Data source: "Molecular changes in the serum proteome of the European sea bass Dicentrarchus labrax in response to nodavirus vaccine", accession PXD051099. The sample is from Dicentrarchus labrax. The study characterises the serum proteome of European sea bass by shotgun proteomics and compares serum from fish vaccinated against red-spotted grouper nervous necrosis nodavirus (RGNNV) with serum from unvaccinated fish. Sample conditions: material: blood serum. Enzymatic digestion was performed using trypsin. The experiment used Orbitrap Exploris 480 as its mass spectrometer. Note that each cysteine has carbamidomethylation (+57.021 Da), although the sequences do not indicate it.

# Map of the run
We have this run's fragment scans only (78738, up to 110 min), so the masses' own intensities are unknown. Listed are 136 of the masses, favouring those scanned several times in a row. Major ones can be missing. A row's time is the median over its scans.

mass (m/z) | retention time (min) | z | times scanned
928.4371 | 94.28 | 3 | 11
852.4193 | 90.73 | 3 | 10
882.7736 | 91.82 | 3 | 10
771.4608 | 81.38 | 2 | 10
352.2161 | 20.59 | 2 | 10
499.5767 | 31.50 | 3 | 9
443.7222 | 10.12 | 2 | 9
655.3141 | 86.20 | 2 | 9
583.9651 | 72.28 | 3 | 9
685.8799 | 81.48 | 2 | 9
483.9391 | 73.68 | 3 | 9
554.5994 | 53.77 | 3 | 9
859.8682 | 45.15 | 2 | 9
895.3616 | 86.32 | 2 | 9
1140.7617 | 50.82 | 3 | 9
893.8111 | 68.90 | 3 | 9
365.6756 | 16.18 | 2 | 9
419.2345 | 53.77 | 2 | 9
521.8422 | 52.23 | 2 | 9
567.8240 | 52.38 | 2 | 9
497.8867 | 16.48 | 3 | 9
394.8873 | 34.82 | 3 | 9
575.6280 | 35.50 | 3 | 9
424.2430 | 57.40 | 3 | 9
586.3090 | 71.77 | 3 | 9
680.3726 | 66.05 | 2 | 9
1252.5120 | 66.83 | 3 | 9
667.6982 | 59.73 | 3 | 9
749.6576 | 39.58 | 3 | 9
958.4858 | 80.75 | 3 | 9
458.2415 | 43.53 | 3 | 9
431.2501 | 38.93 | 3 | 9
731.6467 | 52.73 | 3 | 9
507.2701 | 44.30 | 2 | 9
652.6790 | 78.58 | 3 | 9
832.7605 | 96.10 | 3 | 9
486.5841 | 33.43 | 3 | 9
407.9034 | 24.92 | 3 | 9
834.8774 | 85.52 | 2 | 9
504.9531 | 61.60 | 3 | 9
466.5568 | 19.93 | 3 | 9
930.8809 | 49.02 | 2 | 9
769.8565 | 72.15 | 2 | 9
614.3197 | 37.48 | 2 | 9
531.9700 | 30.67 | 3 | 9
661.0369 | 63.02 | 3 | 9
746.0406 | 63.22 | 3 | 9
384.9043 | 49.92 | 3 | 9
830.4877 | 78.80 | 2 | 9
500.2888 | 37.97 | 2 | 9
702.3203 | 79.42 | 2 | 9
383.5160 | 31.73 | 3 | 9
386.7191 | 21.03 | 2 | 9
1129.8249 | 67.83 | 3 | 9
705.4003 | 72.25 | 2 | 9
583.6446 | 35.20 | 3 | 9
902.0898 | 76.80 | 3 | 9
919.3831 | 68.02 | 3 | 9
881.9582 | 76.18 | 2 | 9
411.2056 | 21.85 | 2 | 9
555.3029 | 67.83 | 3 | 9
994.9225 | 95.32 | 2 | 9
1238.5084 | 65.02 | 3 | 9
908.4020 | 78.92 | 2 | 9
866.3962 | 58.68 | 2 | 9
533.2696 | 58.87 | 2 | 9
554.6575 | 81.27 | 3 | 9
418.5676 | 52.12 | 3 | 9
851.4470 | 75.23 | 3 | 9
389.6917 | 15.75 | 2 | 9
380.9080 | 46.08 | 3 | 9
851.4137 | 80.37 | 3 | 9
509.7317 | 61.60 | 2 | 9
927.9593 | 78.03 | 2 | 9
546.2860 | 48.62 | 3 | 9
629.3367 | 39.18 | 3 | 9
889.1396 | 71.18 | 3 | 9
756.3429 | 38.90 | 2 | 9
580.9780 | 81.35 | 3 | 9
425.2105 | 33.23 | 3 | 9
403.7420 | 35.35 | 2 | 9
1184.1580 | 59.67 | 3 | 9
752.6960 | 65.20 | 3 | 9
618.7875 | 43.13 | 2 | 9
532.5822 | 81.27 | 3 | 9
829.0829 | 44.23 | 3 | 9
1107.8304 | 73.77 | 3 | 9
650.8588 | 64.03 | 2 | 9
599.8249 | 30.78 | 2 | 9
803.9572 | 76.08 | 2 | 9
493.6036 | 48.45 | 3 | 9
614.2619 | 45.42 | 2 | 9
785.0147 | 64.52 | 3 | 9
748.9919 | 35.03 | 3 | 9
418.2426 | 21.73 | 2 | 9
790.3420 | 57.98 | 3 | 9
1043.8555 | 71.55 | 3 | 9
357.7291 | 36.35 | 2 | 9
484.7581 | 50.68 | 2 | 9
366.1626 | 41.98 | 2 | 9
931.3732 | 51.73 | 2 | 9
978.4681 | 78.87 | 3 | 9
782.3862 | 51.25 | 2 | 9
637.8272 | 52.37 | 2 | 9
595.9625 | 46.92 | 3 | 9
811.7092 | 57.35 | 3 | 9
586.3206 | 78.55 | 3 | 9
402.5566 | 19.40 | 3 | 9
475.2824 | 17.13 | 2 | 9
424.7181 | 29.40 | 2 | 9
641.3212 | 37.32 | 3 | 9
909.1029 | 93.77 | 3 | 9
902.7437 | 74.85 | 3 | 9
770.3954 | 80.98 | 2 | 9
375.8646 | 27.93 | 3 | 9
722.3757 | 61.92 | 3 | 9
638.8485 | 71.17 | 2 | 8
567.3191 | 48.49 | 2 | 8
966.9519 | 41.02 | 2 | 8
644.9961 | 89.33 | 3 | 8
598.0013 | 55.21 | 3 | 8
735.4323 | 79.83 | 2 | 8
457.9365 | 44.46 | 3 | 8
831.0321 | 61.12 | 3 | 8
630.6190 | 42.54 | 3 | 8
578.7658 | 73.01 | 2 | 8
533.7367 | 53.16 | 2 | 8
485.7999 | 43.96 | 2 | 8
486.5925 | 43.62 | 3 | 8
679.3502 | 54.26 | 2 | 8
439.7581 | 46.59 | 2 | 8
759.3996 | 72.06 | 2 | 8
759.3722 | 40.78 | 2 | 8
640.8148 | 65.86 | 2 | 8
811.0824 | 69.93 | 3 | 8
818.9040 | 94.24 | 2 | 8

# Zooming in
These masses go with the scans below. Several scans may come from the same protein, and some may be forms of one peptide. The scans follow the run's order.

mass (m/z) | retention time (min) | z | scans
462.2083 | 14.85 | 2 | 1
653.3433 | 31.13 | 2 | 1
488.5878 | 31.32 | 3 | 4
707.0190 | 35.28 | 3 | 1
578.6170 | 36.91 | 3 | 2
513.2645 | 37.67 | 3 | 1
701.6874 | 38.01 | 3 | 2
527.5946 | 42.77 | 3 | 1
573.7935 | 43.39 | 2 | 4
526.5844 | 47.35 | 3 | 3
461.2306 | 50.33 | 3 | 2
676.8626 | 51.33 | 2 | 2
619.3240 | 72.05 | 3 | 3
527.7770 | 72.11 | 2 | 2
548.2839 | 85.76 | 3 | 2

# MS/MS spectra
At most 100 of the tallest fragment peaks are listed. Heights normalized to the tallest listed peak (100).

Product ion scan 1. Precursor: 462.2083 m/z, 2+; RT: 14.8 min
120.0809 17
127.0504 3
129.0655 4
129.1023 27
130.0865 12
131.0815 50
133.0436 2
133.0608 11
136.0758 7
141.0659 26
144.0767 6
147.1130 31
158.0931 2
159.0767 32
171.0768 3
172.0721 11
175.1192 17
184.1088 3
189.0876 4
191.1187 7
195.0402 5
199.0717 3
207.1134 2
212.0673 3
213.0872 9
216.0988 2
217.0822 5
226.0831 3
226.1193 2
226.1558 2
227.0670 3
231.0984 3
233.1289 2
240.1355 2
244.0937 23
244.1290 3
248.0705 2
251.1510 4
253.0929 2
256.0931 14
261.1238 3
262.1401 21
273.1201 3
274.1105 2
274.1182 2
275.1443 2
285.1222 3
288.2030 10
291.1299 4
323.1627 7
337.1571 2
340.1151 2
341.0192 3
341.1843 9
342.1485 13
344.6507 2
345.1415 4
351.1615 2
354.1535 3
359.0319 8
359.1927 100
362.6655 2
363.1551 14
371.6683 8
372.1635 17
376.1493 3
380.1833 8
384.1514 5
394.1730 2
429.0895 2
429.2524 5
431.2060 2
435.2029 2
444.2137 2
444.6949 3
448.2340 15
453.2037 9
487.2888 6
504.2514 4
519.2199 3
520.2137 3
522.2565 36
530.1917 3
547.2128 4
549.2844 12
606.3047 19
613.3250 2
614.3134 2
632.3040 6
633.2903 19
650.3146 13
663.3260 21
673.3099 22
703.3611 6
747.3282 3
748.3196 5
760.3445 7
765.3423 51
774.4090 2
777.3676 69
Peak labels: 147.1130 [y1 +K], 262.1401 [y2 +D], 359.1927 [y3 +P], 522.2565 [y4 +Y], 650.3146 [y5 +Q], 765.3423 [y6 +D], 159.0767 [b2 +GT], 129.1023 [y1-H2O], 130.0865 [y1-NH3], 244.1290 [y2-H2O], 341.1843 [y3-H2O], 504.2514 [y4-H2O], 632.3040 [y5-H2O], 633.2903 [y5-NH3], 747.3282 [y6-H2O], 748.3196 [y6-NH3], 141.0659 [b2-H2O], 256.0931 [b3-H2O], 384.1514 [b4-H2O], 547.2128 [b5-H2O], 131.0815 [a2], 453.2037 [p-H2O++], 189.0876 [int TD-CO], 199.0717 [int TD-H2O], 213.0872 [int PD], 216.0988 [int DQ-CO], 217.0822 [int TD], 233.1289 [int YP-CO], 244.0937 [int DQ], 261.1238 [int YP], 345.1415 [int TDQ], 376.1493 [int YPD], 136.0758 [immonium Y]
Shortlist:
- GTDQYPDK, probability 0.99
Protein: C1q domain-containing protein (LOC127371331, A0A8C4ENE7)

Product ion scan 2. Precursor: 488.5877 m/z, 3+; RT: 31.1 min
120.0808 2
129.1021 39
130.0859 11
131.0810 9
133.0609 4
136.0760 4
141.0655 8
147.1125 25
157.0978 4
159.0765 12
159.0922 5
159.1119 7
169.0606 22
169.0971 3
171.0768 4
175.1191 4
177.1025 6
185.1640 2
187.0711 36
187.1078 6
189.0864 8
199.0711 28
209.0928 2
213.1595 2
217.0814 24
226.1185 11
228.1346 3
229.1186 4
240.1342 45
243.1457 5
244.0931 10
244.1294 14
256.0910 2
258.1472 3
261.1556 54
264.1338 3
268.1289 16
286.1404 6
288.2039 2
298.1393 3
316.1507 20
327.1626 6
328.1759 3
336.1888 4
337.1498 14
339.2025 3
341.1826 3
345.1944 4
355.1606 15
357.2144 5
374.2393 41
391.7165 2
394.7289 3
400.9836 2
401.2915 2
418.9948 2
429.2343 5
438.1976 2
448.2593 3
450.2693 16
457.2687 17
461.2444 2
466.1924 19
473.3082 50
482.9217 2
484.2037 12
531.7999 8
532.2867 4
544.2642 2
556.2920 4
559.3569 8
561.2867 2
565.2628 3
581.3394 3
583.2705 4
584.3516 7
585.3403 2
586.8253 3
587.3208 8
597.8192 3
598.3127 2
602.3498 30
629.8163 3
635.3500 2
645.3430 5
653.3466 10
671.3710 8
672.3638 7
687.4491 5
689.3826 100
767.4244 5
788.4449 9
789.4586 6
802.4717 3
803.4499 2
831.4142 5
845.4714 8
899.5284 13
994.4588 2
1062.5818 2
Relative to scan 1, this peptide measures about 540.34 Da heavier. Shared peaks include scan 1's b2. Shifted by that mass: that scan's y1 to 687.4491 (y6 here), y2 to 802.4717 (y7 here), y3 to 899.5284 (y8 here), y4 to 1062.5818 (y9 here).
Peak labels: 175.1191 [y1 +R], 288.2039 [y2 +I], 401.2915 [y3 +I], 559.3569 [y5 +AS], 687.4491 [y6 +K], 802.4717 [y7 +D], 899.5284 [y8 +P], 450.2693 [y8++], 1062.5818 [y9 +Y], 531.7999 [y9++], 653.3466 [y11++ +DQ], 159.0765 [b2 +GT], 586.8253 [y10-H2O++], 587.3208 [y10-NH3++], 141.0655 [b2-H2O], 256.0910 [b3-H2O], 131.0810 [a2], 482.9217 [p-NH3+++], 136.0760 [immonium Y]
Shortlist:
- GTDQYPDKASIIR, probability 0.90
Protein: C1q domain-containing protein (LOC127371331, A0A8C4ENE7)
Another precursor seems to contribute: EGVSEVLNK (2+), giving 147.1125 [y1], 187.0711 [b2], 261.1556 [y2], 286.1404 [b3], 374.2393 [y3], 473.3082 [y4], 602.3498 [y5], 689.3826 [y6], 845.4714 [y8]

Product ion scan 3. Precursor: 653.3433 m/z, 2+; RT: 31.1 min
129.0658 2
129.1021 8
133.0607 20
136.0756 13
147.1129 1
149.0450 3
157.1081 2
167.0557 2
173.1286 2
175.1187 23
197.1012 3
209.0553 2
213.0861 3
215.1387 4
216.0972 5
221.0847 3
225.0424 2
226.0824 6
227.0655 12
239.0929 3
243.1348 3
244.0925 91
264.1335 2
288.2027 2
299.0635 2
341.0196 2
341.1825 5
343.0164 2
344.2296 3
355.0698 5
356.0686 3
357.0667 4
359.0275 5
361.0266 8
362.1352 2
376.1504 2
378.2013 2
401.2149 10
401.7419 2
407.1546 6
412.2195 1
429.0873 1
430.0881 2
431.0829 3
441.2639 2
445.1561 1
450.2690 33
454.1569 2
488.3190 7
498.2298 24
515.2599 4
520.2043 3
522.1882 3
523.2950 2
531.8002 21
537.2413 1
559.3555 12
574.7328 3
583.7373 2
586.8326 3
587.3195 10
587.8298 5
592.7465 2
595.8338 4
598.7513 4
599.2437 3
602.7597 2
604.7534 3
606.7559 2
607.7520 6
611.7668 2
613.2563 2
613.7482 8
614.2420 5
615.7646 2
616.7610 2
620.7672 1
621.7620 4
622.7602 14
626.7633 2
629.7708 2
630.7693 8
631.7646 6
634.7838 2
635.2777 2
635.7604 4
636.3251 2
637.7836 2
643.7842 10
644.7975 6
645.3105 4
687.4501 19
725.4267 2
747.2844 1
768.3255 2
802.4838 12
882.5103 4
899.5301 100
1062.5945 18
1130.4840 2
Relative to scan 2, the neutral mass is about 158.07 Da lighter. Recurring here: that scan's y2, y5, y6, y7, y8, y8++, y9 and y9++.
Peak labels: 175.1187 [y1 +R], 288.2027 [y2 +I], 488.3190 [y4 +SI], 559.3555 [y5 +A], 687.4501 [y6 +K], 344.2296 [y6++], 802.4838 [y7 +D], 401.7419 [y7++], 899.5301 [y8 +P], 450.2690 [y8++], 1062.5945 [y9 +Y], 531.8002 [y9++], 595.8338 [y10++ +Q], 244.0925 [b2 +DQ], 407.1546 [b3 +Y], 157.1081 [y1-H2O], 882.5103 [y8-NH3], 441.2639 [y8-H2O++], 587.3195 [y10-NH3++], 226.0824 [b2-H2O], 227.0655 [b2-NH3], 216.0972 [a2], 213.0861 [int PD], 341.1825 [int PDK], 376.1504 [int YPD], 412.2195 [int PDKA], 136.0756 [immonium Y]
Shortlist:
- DQYPDKASIIR, probability 0.99
Protein: C1q domain-containing protein (LOC127371331, A0A8C4ENE7)

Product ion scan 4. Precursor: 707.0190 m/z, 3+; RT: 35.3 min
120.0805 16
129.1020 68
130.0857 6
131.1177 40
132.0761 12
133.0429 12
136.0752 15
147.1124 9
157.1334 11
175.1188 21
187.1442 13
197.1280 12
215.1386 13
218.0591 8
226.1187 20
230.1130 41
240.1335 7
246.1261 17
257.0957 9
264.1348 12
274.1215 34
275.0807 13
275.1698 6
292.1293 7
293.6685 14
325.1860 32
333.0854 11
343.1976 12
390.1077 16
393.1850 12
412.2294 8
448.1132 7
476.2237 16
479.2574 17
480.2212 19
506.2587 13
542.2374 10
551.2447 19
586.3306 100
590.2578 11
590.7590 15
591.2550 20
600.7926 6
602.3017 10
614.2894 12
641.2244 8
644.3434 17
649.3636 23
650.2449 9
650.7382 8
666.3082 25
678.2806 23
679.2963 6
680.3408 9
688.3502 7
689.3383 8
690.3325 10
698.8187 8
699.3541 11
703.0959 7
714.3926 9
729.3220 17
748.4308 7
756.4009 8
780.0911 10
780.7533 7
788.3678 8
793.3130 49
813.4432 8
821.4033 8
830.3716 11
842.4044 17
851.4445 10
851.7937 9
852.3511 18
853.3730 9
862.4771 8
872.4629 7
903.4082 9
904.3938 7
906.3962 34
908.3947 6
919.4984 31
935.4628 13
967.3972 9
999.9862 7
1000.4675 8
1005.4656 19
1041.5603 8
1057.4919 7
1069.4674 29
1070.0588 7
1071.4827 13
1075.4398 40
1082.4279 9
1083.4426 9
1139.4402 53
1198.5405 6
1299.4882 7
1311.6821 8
Peak labels: 147.1124 [y1 +K], 275.1698 [y2 +Q], 479.2574 [y4 +GF], 240.1335 [y4++], 649.3636 [y6 +GL], 325.1860 [y6++], 748.4308 [y7 +V], 862.4771 [y8 +N], 919.4984 [y9 +G], 830.3716 [b9], 551.2447 [b12++ +P(+15.99)GT], 129.1020 [y1-H2O], 130.0857 [y1-NH3], 257.0957 [b6-NH3++], 542.2374 [b12-H2O++], 120.0805 [immonium F]
Shortlist:
- DGGKGDKGDP(+15.99)GTVGNVGLGFQK, probability 0.35
Protein: C1q domain-containing protein (LOC127371331, A0A8C4ENE7), if the peptide is right

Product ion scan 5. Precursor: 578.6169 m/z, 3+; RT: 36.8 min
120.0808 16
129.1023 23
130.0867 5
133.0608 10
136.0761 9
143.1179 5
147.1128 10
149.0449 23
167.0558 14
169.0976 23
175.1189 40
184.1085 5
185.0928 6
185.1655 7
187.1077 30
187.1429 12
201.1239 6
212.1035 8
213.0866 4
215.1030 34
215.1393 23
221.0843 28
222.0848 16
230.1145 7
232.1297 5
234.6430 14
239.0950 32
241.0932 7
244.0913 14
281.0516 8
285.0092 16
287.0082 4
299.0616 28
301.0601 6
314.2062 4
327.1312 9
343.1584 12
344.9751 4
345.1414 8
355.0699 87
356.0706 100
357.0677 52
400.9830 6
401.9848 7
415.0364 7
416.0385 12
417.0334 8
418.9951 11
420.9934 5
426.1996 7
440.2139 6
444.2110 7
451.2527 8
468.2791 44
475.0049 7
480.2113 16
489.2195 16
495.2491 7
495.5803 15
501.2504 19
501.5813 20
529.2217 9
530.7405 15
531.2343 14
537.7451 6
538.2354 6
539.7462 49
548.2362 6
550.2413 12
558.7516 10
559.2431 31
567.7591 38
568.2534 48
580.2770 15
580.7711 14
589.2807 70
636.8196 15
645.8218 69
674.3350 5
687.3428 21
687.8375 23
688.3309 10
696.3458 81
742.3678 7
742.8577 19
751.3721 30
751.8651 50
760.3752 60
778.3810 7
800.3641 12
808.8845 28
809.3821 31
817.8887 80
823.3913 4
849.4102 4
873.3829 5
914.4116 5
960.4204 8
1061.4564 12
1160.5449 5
Peak labels: 175.1189 [y1 +R], 468.2791 [y3 +HR], 234.6430 [y3++], 489.2195 [y7++], 539.7462 [y8++ +T], 589.2807 [y9++ +V], 645.8218 [y10++ +L], 696.3458 [y11++ +T], 760.3752 [y12++ +Q], 817.8887 [y13++ +D], 215.1030 [b2 +VD], 343.1584 [b3 +Q], 444.2110 [b4 +T], 451.2527 [y3-NH3], 873.3829 [y6-NH3], 1061.4564 [y8-NH3], 530.7405 [y8-H2O++], 531.2343 [y8-NH3++], 580.2770 [y9-H2O++], 580.7711 [y9-NH3++], 636.8196 [y10-H2O++], 687.3428 [y11-H2O++], 687.8375 [y11-NH3++], 751.3721 [y12-H2O++], 751.8651 [y12-NH3++], 808.8845 [y13-H2O++], 809.3821 [y13-NH3++], 426.1996 [b4-H2O], 187.1077 [a2], 187.1429 [int TL-CO], 201.1239 [int VT], 212.1035 [int QT-H2O], 215.1393 [int TL], 230.1145 [int QT], 244.0913 [int DQ], 314.2062 [int TLV], 327.1312 [int DQT-H2O], 345.1414 [int DQT], 120.0808 [immonium F]
Shortlist:
- VDQTLVTSFCDHRR, probability 0.99
Protein: C1q domain-containing protein (LOC127371331, A0A8C4ENE7)

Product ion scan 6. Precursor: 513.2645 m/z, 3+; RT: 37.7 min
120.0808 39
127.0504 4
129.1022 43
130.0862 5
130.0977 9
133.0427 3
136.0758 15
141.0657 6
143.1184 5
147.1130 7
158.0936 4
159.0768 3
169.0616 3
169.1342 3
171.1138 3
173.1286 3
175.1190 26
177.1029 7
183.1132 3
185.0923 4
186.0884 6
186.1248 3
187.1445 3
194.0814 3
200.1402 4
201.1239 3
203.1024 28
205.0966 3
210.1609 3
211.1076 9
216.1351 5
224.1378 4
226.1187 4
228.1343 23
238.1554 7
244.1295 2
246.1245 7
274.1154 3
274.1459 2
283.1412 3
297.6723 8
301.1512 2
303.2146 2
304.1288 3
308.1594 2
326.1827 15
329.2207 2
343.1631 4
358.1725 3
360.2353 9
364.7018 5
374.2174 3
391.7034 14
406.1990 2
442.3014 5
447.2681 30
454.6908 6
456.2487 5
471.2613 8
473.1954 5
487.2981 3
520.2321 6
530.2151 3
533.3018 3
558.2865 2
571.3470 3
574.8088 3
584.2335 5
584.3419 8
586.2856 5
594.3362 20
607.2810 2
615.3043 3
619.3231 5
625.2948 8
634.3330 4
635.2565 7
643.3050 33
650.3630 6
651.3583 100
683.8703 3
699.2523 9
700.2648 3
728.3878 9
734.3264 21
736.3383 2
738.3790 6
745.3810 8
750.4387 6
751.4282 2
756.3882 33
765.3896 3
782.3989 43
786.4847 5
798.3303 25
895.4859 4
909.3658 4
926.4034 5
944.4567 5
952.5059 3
Peak labels: 175.1190 [y1 +R], 303.2146 [y2 +K], 360.2353 [y3 +G], 447.2681 [y4 +S], 224.1378 [y4++], 594.3362 [y5 +F], 297.6723 [y5++], 651.3583 [y6 +G], 326.1827 [y6++], 782.3989 [y7 +M], 391.7034 [y7++], 895.4859 [y8 +L], 952.5059 [y9 +G], 533.3018 [y10++ +L], 619.3231 [y12++ +GD], 301.1512 [b3 +GDK], 358.1725 [b4 +G], 473.1954 [b5 +D], 586.2856 [b6 +L], 643.3050 [b7 +G], 756.3882 [b8 +L], 944.4567 [b10 +MG], 158.0936 [y1-NH3], 634.3330 [y6-NH3], 283.1412 [b3-H2O], 625.2948 [b7-H2O], 738.3790 [b8-H2O], 558.2865 [a6], 143.1184 [int LG-CO], 171.1138 [int LG], 177.1029 [int GF-CO], 186.1248 [int KG], 205.0966 [int GF], 216.1351 [int DK-CO], 244.1295 [int DK], 343.1631 [int GDLG], 120.0808 [immonium F]
Shortlist:
- GDKGDLGLMGFSGKR, probability 0.99
Protein: C1q domain-containing protein (LOC127371331, A0A8C4ENE7)

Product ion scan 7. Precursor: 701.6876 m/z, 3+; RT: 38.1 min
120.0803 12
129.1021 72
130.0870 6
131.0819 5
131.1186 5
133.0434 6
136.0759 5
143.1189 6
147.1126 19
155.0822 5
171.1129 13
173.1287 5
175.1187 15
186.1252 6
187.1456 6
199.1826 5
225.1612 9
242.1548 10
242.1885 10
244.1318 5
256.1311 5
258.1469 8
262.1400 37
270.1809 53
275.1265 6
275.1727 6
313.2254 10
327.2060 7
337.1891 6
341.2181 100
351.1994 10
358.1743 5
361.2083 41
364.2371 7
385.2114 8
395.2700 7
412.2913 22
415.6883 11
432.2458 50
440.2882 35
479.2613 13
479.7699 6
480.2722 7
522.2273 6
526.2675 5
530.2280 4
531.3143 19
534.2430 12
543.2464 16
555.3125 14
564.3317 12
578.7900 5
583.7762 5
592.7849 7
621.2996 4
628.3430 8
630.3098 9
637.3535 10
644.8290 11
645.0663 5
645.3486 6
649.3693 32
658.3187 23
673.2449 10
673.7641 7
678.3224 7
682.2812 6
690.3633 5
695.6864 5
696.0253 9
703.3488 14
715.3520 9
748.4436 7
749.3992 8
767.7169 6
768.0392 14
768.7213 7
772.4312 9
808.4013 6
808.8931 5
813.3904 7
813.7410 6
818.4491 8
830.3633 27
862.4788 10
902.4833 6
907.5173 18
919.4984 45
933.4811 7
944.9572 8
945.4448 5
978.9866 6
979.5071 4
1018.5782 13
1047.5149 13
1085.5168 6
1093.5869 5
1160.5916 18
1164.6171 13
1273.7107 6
Peak labels: 147.1126 [y1 +K], 275.1727 [y2 +Q], 479.2613 [y4 +GF], 649.3693 [y6 +GL], 748.4436 [y7 +V], 862.4788 [y8 +N], 919.4984 [y9 +G], 1018.5782 [y10 +V], 1273.7107 [y13 +PGT], 637.3535 [y13++], 358.1743 [b4], 530.2280 [b6 +GD], 658.3187 [b7 +K], 715.3520 [b8 +G], 830.3633 [b9 +D], 415.6883 [b9++], 543.2464 [b12++ +PGT], 592.7849 [b13++ +V], 621.2996 [b14++ +G], 678.3224 [b15++ +N], 978.9866 [b21++], 129.1021 [y1-H2O], 130.0870 [y1-NH3], 258.1469 [y2-NH3], 902.4833 [y9-NH3], 628.3430 [y13-H2O++], 534.2430 [b12-H2O++], 583.7762 [b13-H2O++], 695.6864 [p-H2O+++], 696.0253 [p-NH3+++], 256.1311 [int PGT], 270.1809 [int VGL], 327.2060 [int VGLG], 526.2675 [int PGTVGN], 120.0803 [immonium F]
Shortlist:
- DGGKGDKGDPGTVGNVGLGFQK, probability 0.99
Protein: C1q domain-containing protein (LOC127371331, A0A8C4ENE7)

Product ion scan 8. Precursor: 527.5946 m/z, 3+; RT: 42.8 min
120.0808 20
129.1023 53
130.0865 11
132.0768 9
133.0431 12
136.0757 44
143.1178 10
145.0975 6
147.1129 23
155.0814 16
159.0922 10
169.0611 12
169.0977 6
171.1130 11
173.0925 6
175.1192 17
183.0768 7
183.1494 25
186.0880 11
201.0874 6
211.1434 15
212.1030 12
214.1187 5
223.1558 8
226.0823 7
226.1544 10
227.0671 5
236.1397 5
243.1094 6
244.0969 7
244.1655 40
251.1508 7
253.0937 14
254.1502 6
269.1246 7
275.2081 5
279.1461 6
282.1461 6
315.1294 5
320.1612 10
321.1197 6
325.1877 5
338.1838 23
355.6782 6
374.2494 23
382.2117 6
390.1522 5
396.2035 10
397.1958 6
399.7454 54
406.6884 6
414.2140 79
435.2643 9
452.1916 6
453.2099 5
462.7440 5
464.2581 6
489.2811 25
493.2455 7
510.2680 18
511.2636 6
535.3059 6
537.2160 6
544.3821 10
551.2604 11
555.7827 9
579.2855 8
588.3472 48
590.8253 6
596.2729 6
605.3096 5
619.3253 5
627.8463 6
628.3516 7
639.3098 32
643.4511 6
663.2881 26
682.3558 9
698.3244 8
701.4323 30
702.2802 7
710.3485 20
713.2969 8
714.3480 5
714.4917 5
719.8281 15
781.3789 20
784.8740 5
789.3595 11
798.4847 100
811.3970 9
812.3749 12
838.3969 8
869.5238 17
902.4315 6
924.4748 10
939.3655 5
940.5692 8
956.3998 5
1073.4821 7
Peak labels: 175.1192 [y1 +R], 338.1838 [y2 +Y], 453.2099 [y3 +D], 682.3558 [y5 +TK], 811.3970 [y6 +E], 924.4748 [y7 +L], 462.7440 [y7++], 555.7827 [y8++ +W], 243.1094 [b2 +NQ], 397.1958 [y6-H2O++], 226.0823 [b2-NH3], 136.0757 [immonium Y], 159.0922 [immonium W]
Shortlist:
- NQEVWLETKDYR, probability 0.90
Protein: C1q domain-containing protein (LOC127371331, A0A8C4ENE7)

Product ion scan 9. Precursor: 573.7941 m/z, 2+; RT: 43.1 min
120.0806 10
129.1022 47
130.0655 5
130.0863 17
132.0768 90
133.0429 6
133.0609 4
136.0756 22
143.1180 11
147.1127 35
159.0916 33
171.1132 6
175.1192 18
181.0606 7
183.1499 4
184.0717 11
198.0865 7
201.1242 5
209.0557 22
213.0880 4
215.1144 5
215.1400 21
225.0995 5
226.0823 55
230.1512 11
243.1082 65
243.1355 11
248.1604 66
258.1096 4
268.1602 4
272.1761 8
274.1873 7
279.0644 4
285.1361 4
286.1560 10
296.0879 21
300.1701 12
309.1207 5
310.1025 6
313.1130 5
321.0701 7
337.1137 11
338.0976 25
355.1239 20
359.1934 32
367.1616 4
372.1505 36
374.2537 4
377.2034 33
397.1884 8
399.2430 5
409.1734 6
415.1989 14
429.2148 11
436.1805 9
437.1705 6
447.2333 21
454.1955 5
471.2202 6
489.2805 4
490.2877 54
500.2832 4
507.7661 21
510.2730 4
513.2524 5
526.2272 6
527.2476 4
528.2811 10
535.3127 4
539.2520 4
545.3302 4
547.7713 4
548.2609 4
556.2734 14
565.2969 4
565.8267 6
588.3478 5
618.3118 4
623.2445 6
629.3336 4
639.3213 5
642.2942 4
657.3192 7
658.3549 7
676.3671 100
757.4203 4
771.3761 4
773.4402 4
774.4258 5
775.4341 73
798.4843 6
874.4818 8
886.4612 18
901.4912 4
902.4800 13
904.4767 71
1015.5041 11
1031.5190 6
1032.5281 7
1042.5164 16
Against scan 8, this peptide measures about 434.19 Da lighter. Shared peaks include scan 8's b2. Shifted by that mass: scan 8's y5 to 248.1604 (y2 here), y6 to 377.2034 (y3 here), y7 to 490.2877 (y4 here).
Peak labels: 147.1127 [y1 +K], 248.1604 [y2 +T], 377.2034 [y3 +E], 490.2877 [y4 +L], 676.3671 [y5 +W], 775.4341 [y6 +V], 904.4767 [y7 +E], 1032.5281 [y8 +Q], 243.1082 [b2 +NQ], 372.1505 [b3 +E], 471.2202 [b4 +V], 129.1022 [y1-H2O], 130.0863 [y1-NH3], 230.1512 [y2-H2O], 359.1934 [y3-H2O], 658.3549 [y5-H2O], 757.4203 [y6-H2O], 886.4612 [y7-H2O], 1015.5041 [y8-NH3], 507.7661 [y8-H2O++], 225.0995 [b2-H2O], 226.0823 [b2-NH3], 355.1239 [b3-NH3], 454.1955 [b4-NH3], 215.1144 [a2], 215.1400 [int LE-CO], 243.1355 [int LE], 258.1096 [int QE], 272.1761 [int WL-CO], 286.1560 [int VW], 300.1701 [int WL], 397.1884 [int EVW-H2O], 415.1989 [int EVW], 429.2148 [int WLE], 528.2811 [int EVWL], 159.0916 [immonium W]
Shortlist:
- NQEVWLETK, probability 0.99
Protein: C1q domain-containing protein (LOC127371331, A0A8C4ENE7)

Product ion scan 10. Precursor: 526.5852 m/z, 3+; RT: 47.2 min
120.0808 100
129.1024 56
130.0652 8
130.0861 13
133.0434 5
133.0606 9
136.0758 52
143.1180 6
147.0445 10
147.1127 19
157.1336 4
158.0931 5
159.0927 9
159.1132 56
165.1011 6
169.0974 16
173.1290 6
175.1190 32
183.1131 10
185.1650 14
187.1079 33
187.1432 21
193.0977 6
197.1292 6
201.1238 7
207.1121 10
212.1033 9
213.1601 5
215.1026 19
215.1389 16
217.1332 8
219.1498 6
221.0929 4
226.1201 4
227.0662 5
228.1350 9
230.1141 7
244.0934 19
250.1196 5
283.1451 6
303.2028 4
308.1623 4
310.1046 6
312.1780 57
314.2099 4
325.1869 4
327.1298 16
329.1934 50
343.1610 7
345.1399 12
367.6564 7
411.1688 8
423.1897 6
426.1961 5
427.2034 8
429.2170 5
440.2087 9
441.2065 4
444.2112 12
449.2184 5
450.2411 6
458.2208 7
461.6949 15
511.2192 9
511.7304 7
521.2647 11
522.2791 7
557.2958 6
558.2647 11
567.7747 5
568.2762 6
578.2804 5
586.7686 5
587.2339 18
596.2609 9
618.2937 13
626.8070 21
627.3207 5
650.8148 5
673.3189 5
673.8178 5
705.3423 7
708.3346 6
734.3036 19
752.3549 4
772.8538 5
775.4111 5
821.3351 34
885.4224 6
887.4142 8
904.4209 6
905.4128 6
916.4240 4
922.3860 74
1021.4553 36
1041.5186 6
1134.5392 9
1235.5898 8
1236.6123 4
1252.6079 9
Against scan 5, this peptide measures about 156.10 Da lighter. The peaks in common include scan 5's b2, b3, b4 and y1. Shifted by that mass, divided by the ion's charge: scan 5's y3 to 312.1780 (y2 here), y7++ to 411.1688 (y6++ here), y8++ to 461.6949 (y7++ here), y10++ to 567.7747 (y9++ here), y11++ to 618.2937 (y10++ here).
Peak labels: 175.1190 [y1 +R], 312.1780 [y2 +H], 427.2034 [y3 +D], 587.2339 [y4 +C], 734.3036 [y5 +F], 367.6564 [y5++], 821.3351 [y6 +S], 411.1688 [y6++], 922.3860 [y7 +T], 461.6949 [y7++], 1021.4553 [y8 +V], 1134.5392 [y9 +L], 567.7747 [y9++], 1235.5898 [y10 +T], 618.2937 [y10++], 215.1026 [b2 +VD], 343.1610 [b3 +Q], 444.2112 [b4 +T], 557.2958 [b5 +L], 158.0931 [y1-NH3], 673.3189 [y11-H2O++], 673.8178 [y11-NH3++], 426.1961 [b4-H2O], 187.1079 [a2], 173.1290 [int VT-CO], 183.1131 [int VT-H2O], 185.1650 [int LV-CO], 187.1432 [int TL-CO], 197.1292 [int TL-H2O], 201.1238 [int VT], 212.1033 [int QT-H2O], 213.1601 [int LV], 215.1389 [int TL], 230.1141 [int QT], 244.0934 [int DQ], 314.2099 [int TLV], 327.1298 [int DQT-H2O], 345.1399 [int DQT], 120.0808 [immonium F], 133.0434 [immonium C(cam)], 568.2762 [y9++ 13C]
Shortlist:
- VDQTLVTSFCDHR, probability 0.99
Protein: C1q domain-containing protein (LOC127371331, A0A8C4ENE7)

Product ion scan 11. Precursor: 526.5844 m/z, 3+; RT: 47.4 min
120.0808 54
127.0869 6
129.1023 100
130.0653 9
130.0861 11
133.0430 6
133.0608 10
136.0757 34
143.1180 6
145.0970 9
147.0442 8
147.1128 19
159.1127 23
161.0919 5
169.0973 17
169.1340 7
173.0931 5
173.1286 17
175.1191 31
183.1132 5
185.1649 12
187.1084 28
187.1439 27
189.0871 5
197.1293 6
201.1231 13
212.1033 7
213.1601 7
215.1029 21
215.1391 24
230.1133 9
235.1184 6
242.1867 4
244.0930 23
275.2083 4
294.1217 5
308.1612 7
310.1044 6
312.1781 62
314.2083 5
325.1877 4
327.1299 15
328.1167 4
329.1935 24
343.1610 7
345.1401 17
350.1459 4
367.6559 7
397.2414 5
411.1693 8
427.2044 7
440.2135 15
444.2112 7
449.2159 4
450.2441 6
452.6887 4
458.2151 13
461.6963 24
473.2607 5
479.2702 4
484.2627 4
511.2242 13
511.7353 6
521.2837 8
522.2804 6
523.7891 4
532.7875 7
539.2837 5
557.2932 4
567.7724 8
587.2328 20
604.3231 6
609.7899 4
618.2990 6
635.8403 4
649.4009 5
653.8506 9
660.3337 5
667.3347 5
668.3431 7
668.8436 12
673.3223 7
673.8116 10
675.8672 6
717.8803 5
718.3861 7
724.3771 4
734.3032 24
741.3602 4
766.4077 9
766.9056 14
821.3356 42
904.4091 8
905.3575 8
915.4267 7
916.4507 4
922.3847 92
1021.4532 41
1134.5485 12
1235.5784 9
The same precursor as scan 10 and at about the same time. Recurring here: that scan's y6, y6++, y7, y7++, y8, y9++, y10 and y10++.
Peak labels: 175.1191 [y1 +R], 312.1781 [y2 +H], 427.2044 [y3 +D], 587.2328 [y4 +C], 294.1217 [y4++], 734.3032 [y5 +F], 367.6559 [y5++], 821.3356 [y6 +S], 411.1693 [y6++], 922.3847 [y7 +T], 461.6963 [y7++], 1021.4532 [y8 +V], 567.7724 [y9++ +L], 1235.5784 [y10 +T], 618.2990 [y10++], 215.1029 [b2 +VD], 343.1610 [b3 +Q], 444.2112 [b4 +T], 557.2932 [b5 +L], 905.3575 [y7-NH3], 452.6887 [y7-H2O++], 673.3223 [y11-H2O++], 673.8116 [y11-NH3++], 539.2837 [b5-H2O], 187.1084 [a2], 161.0919 [int TS-CO], 173.1286 [int VT-CO], 183.1132 [int VT-H2O], 185.1649 [int LV-CO], 187.1439 [int TL-CO], 189.0871 [int TS], 197.1293 [int TL-H2O], 201.1231 [int VT], 212.1033 [int QT-H2O], 213.1601 [int LV], 215.1391 [int TL], 230.1133 [int QT], 244.0930 [int DQ], 314.2083 [int TLV], 327.1299 [int DQT-H2O], 345.1401 [int DQT], 120.0808 [immonium F], 133.0430 [immonium C(cam)]
Shortlist:
- VDQTLVTSFCDHR, probability 0.99
Protein: C1q domain-containing protein (LOC127371331, A0A8C4ENE7)

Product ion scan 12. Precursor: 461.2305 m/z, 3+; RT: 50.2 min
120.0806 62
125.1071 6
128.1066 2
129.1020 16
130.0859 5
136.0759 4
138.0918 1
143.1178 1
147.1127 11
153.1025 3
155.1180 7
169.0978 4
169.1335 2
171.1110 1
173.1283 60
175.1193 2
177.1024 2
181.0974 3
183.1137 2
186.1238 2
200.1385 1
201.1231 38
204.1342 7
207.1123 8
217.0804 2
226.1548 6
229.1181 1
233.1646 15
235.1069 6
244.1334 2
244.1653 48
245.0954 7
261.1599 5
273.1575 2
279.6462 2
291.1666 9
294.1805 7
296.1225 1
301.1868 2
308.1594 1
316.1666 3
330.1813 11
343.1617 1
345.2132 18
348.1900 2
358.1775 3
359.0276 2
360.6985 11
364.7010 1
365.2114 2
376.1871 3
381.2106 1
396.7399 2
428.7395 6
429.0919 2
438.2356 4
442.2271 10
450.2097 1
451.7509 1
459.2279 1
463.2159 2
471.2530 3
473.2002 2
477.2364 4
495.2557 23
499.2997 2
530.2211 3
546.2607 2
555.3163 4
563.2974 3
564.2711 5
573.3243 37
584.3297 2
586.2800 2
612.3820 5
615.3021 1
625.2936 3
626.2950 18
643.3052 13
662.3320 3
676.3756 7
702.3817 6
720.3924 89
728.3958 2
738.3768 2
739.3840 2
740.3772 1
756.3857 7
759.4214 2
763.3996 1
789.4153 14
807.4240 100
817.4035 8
Compared with scan 6, this peptide measures about 156.10 Da lighter. Recurring here: that scan's b4, b5, b6, b7 and b8. Shifted by that mass: scan 6's y2 to 147.1127 (y1 here), y3 to 204.1342 (y2 here), y4 to 291.1666 (y3 here), y5 to 438.2356 (y4 here), y6 to 495.2557 (y5 here).
Peak labels: 147.1127 [y1 +K], 204.1342 [y2 +G], 291.1666 [y3 +S], 438.2356 [y4 +F], 495.2557 [y5 +G], 626.2950 [y6 +M], 739.3840 [y7 +L], 442.2271 [y13+++], 358.1775 [b4], 473.2002 [b5 +D], 586.2800 [b6 +L], 643.3052 [b7 +G], 756.3857 [b8 +L], 546.2607 [b11++ +MGF], 129.1020 [y1-H2O], 130.0859 [y1-NH3], 186.1238 [y2-H2O], 625.2936 [b7-H2O], 738.3768 [b8-H2O], 273.1575 [a3], 728.3958 [a8], 343.1617 [int GDLG], 120.0806 [immonium F]
Shortlist:
- GDKGDLGLMGFSGK, probability 0.99
Protein: C1q domain-containing protein (LOC127371331, A0A8C4ENE7)

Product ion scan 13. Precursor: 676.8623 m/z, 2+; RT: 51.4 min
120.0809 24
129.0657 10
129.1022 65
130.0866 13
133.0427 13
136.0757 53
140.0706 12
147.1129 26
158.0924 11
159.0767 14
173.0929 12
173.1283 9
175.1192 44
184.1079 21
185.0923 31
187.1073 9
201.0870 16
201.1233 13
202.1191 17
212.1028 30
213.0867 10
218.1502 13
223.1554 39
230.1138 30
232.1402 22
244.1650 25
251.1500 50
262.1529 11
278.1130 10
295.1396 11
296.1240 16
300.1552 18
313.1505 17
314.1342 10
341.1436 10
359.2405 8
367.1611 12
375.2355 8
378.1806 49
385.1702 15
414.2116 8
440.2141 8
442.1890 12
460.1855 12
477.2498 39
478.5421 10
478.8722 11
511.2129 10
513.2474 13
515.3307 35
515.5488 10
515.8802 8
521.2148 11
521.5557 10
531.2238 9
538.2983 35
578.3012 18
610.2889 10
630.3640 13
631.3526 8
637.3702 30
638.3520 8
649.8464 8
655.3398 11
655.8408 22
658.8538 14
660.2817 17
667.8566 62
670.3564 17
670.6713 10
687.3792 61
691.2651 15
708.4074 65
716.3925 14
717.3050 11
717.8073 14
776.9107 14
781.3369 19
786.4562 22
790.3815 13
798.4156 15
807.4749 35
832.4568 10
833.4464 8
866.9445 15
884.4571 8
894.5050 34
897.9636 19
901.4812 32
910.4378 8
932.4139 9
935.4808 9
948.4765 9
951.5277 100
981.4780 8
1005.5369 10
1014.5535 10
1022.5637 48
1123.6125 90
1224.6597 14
Peak labels: 175.1192 [y1 +R], 262.1529 [y2 +S], 375.2355 [y3 +L], 538.2983 [y4 +Y], 637.3702 [y5 +V], 708.4074 [y6 +A], 807.4749 [y7 +V], 894.5050 [y8 +S], 951.5277 [y9 +G], 1022.5637 [y10 +A], 1123.6125 [y11 +T], 1224.6597 [y12 +T], 230.1138 [b2 +QT], 158.0924 [y1-NH3], 1005.5369 [y10-NH3], 212.1028 [b2-H2O], 213.0867 [b2-NH3], 313.1505 [b3-H2O], 314.1342 [b3-NH3], 385.1702 [b4-NH3], 442.1890 [b5-NH3], 202.1191 [a2], 667.8566 [p-H2O++], 136.0757 [immonium Y]
Shortlist:
- QTTAGSVAVYLSR, probability 0.99
Protein: C1q domain-containing protein (LOC127371331, A0A8C4ENE7)

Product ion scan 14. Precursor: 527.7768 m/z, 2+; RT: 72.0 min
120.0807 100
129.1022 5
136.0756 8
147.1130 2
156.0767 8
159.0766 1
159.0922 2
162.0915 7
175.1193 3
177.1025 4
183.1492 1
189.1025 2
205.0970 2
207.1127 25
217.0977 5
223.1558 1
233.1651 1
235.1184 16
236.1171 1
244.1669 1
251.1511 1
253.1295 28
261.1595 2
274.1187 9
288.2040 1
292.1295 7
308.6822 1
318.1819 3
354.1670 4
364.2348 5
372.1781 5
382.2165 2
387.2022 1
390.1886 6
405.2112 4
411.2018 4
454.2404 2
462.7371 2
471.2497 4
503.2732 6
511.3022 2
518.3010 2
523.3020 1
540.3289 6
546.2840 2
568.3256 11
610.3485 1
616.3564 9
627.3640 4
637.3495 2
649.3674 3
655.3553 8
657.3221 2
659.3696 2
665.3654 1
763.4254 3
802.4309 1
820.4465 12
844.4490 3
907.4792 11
Peak labels: 156.0767 [y1 +H], 253.1295 [y2 +P], 390.1886 [y3 +H], 503.2732 [y4 +L], 616.3564 [y5 +L], 308.6822 [y5++], 763.4254 [y6 +F], 382.2165 [y6++], 820.4465 [y7 +G], 907.4792 [y8 +S], 454.2404 [y8++], 292.1295 [b3 +FSG], 665.3654 [b6 +FLL], 802.4309 [b7 +H], 235.1184 [y2-H2O], 372.1781 [y3-H2O], 217.0977 [b2-H2O], 274.1187 [b3-H2O], 207.1127 [a2], 177.1025 [int GF-CO], 205.0970 [int GF], 223.1558 [int LH-CO], 233.1651 [int FL-CO], 251.1511 [int LH], 261.1595 [int FL], 318.1819 [int GFL], 364.2348 [int LLH], 405.2112 [int SGFL], 511.3022 [int FLLH], 120.0807 [immonium F]
Shortlist:
- FSGFLLHPH, probability 0.99
Protein: C1q domain-containing protein (LOC127371331, A0A8C4ENE7)

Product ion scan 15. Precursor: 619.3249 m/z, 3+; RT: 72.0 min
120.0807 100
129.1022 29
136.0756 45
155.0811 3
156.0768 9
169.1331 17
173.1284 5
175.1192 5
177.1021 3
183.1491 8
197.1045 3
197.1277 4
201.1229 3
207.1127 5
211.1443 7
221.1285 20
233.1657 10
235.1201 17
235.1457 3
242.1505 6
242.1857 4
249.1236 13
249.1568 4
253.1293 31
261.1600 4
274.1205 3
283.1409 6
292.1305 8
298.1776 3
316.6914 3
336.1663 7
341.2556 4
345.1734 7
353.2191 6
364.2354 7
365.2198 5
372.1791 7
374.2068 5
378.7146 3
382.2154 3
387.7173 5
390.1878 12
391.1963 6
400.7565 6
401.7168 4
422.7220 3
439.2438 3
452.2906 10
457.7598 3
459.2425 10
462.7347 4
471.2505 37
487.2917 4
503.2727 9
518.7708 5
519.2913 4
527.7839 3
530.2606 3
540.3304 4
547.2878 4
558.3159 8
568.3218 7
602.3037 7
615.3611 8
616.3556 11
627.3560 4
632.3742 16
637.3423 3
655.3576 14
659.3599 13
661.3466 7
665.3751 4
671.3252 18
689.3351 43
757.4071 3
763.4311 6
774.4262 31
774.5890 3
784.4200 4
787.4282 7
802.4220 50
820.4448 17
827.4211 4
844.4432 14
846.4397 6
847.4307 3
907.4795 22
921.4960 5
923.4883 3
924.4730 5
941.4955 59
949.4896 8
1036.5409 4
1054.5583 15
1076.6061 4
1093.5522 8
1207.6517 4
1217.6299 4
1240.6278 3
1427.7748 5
Relative to scan 14, the neutral mass is about 801.41 Da heavier. Recurring here: that scan's y1, y2, y3, y4, y5, y6, y7 and y8. Shifted by that mass: that scan's b3 to 1093.5522 (b11 here).
Peak labels: 156.0768 [y1 +H], 253.1293 [y2 +P], 390.1878 [y3 +H], 503.2727 [y4 +L], 616.3556 [y5 +L], 763.4311 [y6 +F], 820.4448 [y7 +G], 907.4795 [y8 +S], 1054.5583 [y9 +F], 527.7839 [y9++], 382.2154 [b4], 439.2438 [b5 +G], 602.3037 [b6 +Y], 689.3351 [b7 +S], 345.1734 [b7++], 802.4220 [b8 +I], 401.7168 [b8++], 949.4896 [b9 +F], 1036.5409 [b10 +S], 518.7708 [b10++], 1093.5522 [b11 +G], 1240.6278 [b12 +F], 235.1201 [y2-H2O], 372.1791 [y3-H2O], 197.1045 [b2-NH3], 671.3252 [b7-H2O], 336.1663 [b7-H2O++], 784.4200 [b8-H2O], 661.3466 [a7], 774.4262 [a8], 921.4960 [a9], 173.1284 [int SI-CO], 201.1229 [int SI], 233.1657 [int IF-CO], 261.1600 [int IF], 292.1305 [int AGY], 364.2354 [int LLH], 120.0807 [immonium F], 136.0756 [immonium Y]
Shortlist:
- GRPAGYSIFSGFLLHPH, probability 0.99
Protein: C1q domain-containing protein (LOC127371331, A0A8C4ENE7)

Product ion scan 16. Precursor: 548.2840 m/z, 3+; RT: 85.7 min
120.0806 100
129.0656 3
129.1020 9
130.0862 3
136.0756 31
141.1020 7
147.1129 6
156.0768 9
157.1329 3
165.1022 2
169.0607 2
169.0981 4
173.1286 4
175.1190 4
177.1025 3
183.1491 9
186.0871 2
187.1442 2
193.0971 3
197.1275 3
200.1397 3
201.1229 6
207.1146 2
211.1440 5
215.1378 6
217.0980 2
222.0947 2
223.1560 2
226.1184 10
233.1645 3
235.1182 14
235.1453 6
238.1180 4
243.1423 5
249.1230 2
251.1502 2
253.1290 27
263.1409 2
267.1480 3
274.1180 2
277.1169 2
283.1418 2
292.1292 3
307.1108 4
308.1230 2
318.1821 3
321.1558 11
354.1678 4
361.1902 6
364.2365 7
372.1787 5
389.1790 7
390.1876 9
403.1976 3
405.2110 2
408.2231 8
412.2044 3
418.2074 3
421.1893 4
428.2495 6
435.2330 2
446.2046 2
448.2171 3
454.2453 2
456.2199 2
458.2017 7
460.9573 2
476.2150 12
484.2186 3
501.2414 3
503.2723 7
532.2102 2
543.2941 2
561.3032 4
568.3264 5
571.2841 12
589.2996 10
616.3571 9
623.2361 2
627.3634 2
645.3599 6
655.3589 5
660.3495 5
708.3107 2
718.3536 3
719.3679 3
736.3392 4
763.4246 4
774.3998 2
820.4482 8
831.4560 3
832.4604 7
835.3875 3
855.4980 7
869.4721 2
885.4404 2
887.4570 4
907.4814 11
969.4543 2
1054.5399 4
Compared with scan 15, this peptide measures about 213.12 Da lighter. The peaks in common include scan 15's y2, y3, y4, y5, y6, y7, y8 and y9. Moved by the same mass: scan 15's b4 to 169.0981 (b2 here), b5 to 226.1184 (b3 here), b6 to 389.1790 (b4 here), b7 to 476.2150 (b5 here), b8 to 589.2996 (b6 here).
Peak labels: 156.0768 [y1 +H], 253.1290 [y2 +P], 390.1876 [y3 +H], 503.2723 [y4 +L], 616.3571 [y5 +L], 763.4246 [y6 +F], 820.4482 [y7 +G], 907.4814 [y8 +S], 454.2453 [y8++], 1054.5399 [y9 +F], 169.0981 [b2 +PA], 226.1184 [b3 +G], 389.1790 [b4 +Y], 476.2150 [b5 +S], 589.2996 [b6 +I], 235.1182 [y2-H2O], 372.1787 [y3-H2O], 458.2017 [b5-H2O], 571.2841 [b6-H2O], 718.3536 [b7-H2O], 141.1020 [a2], 361.1902 [a4], 448.2171 [a5], 561.3032 [a6], 129.0656 [int AG], 173.1286 [int SI-CO], 201.1229 [int SI], 223.1560 [int LH-CO], 251.1502 [int LH], 292.1292 [int AGY], 308.1230 [int GYS], 318.1821 [int GFL], 364.2365 [int LLH], 405.2110 [int IFSG], 120.0806 [immonium F], 136.0756 [immonium Y]
Shortlist:
- PAGYSIFSGFLLHPH, probability 0.99
Protein: C1q domain-containing protein (LOC127371331, A0A8C4ENE7)

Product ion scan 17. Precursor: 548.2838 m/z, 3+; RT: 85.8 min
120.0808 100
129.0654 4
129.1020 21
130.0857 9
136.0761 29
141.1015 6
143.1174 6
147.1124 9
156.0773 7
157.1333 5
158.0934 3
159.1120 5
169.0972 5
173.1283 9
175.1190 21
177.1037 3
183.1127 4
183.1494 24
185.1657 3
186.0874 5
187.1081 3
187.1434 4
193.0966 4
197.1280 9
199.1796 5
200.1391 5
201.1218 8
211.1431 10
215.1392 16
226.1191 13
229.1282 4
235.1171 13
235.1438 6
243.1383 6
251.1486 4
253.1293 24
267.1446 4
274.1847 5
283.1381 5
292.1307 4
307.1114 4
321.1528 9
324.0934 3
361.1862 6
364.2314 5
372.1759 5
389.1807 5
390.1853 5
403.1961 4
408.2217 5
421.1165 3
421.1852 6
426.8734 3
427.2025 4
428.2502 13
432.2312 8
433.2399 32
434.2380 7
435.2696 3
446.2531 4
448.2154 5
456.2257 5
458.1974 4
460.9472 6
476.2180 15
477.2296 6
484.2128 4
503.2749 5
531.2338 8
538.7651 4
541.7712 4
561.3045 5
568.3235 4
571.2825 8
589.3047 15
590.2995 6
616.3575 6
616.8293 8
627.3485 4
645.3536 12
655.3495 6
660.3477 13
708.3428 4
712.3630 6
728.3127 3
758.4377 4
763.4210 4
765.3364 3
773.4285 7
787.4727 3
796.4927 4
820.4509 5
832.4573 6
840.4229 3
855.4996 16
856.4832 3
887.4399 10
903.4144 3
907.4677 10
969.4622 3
Same precursor as scan 16 and at about the same time. Shared peaks include scan 16's y1, y2, y3, y4, y5, y6, y7 and y8.
Peak labels: 156.0773 [y1 +H], 253.1293 [y2 +P], 390.1853 [y3 +H], 503.2749 [y4 +L], 616.3575 [y5 +L], 763.4210 [y6 +F], 820.4509 [y7 +G], 907.4677 [y8 +S], 169.0972 [b2 +PA], 226.1191 [b3 +G], 389.1807 [b4 +Y], 476.2180 [b5 +S], 589.3047 [b6 +I], 235.1171 [y2-H2O], 372.1759 [y3-H2O], 458.1974 [b5-H2O], 571.2825 [b6-H2O], 141.1015 [a2], 361.1862 [a4], 561.3045 [a6], 292.1307 [int AGY], 120.0808 [immonium F], 136.0761 [immonium Y]
Shortlist:
- PAGYSIFSGFLLHPH, probability 0.99
Protein: C1q domain-containing protein (LOC127371331, A0A8C4ENE7)

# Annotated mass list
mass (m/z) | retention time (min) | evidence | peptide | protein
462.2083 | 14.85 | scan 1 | GTDQYPDK | C1q domain-containing protein (A0A8C4ENE7)
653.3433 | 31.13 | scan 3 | DQYPDKASIIR | C1q domain-containing protein (A0A8C4ENE7)
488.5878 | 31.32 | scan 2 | GTDQYPDKASIIR | C1q domain-containing protein (A0A8C4ENE7)
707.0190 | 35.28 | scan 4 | DGGKGDKGDP(+15.99)GTVGNVGLGFQK (only a guess) | C1q domain-containing protein (A0A8C4ENE7), if the peptide is right
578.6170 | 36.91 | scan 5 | VDQTLVTSFCDHRR | C1q domain-containing protein (A0A8C4ENE7)
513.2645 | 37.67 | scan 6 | GDKGDLGLMGFSGKR | C1q domain-containing protein (A0A8C4ENE7)
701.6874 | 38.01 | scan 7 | DGGKGDKGDPGTVGNVGLGFQK | C1q domain-containing protein (A0A8C4ENE7)
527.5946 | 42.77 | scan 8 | NQEVWLETKDYR | C1q domain-containing protein (A0A8C4ENE7)
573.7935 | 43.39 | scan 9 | NQEVWLETK | C1q domain-containing protein (A0A8C4ENE7)
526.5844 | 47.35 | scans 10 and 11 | VDQTLVTSFCDHR | C1q domain-containing protein (A0A8C4ENE7)
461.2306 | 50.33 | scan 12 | GDKGDLGLMGFSGK | C1q domain-containing protein (A0A8C4ENE7)
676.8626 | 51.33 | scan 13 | QTTAGSVAVYLSR | C1q domain-containing protein (A0A8C4ENE7)
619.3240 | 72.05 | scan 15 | GRPAGYSIFSGFLLHPH | C1q domain-containing protein (A0A8C4ENE7)
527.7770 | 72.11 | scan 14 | FSGFLLHPH | C1q domain-containing protein (A0A8C4ENE7)
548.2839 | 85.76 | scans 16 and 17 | PAGYSIFSGFLLHPH | C1q domain-containing protein (A0A8C4ENE7)

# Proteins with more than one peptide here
- Scans 1, 2, 3, 5, 6, 7, 8, 9, 10, 11, 12, 13, 14, 15, 16 and 17: 14 peptides of C1q domain-containing protein (LOC127371331, A0A8C4ENE7). These scans cover residues 47-83, 123-135, 180-193, 197-221 and 225-241 of its 241 residues. Scan 4 may belong here too.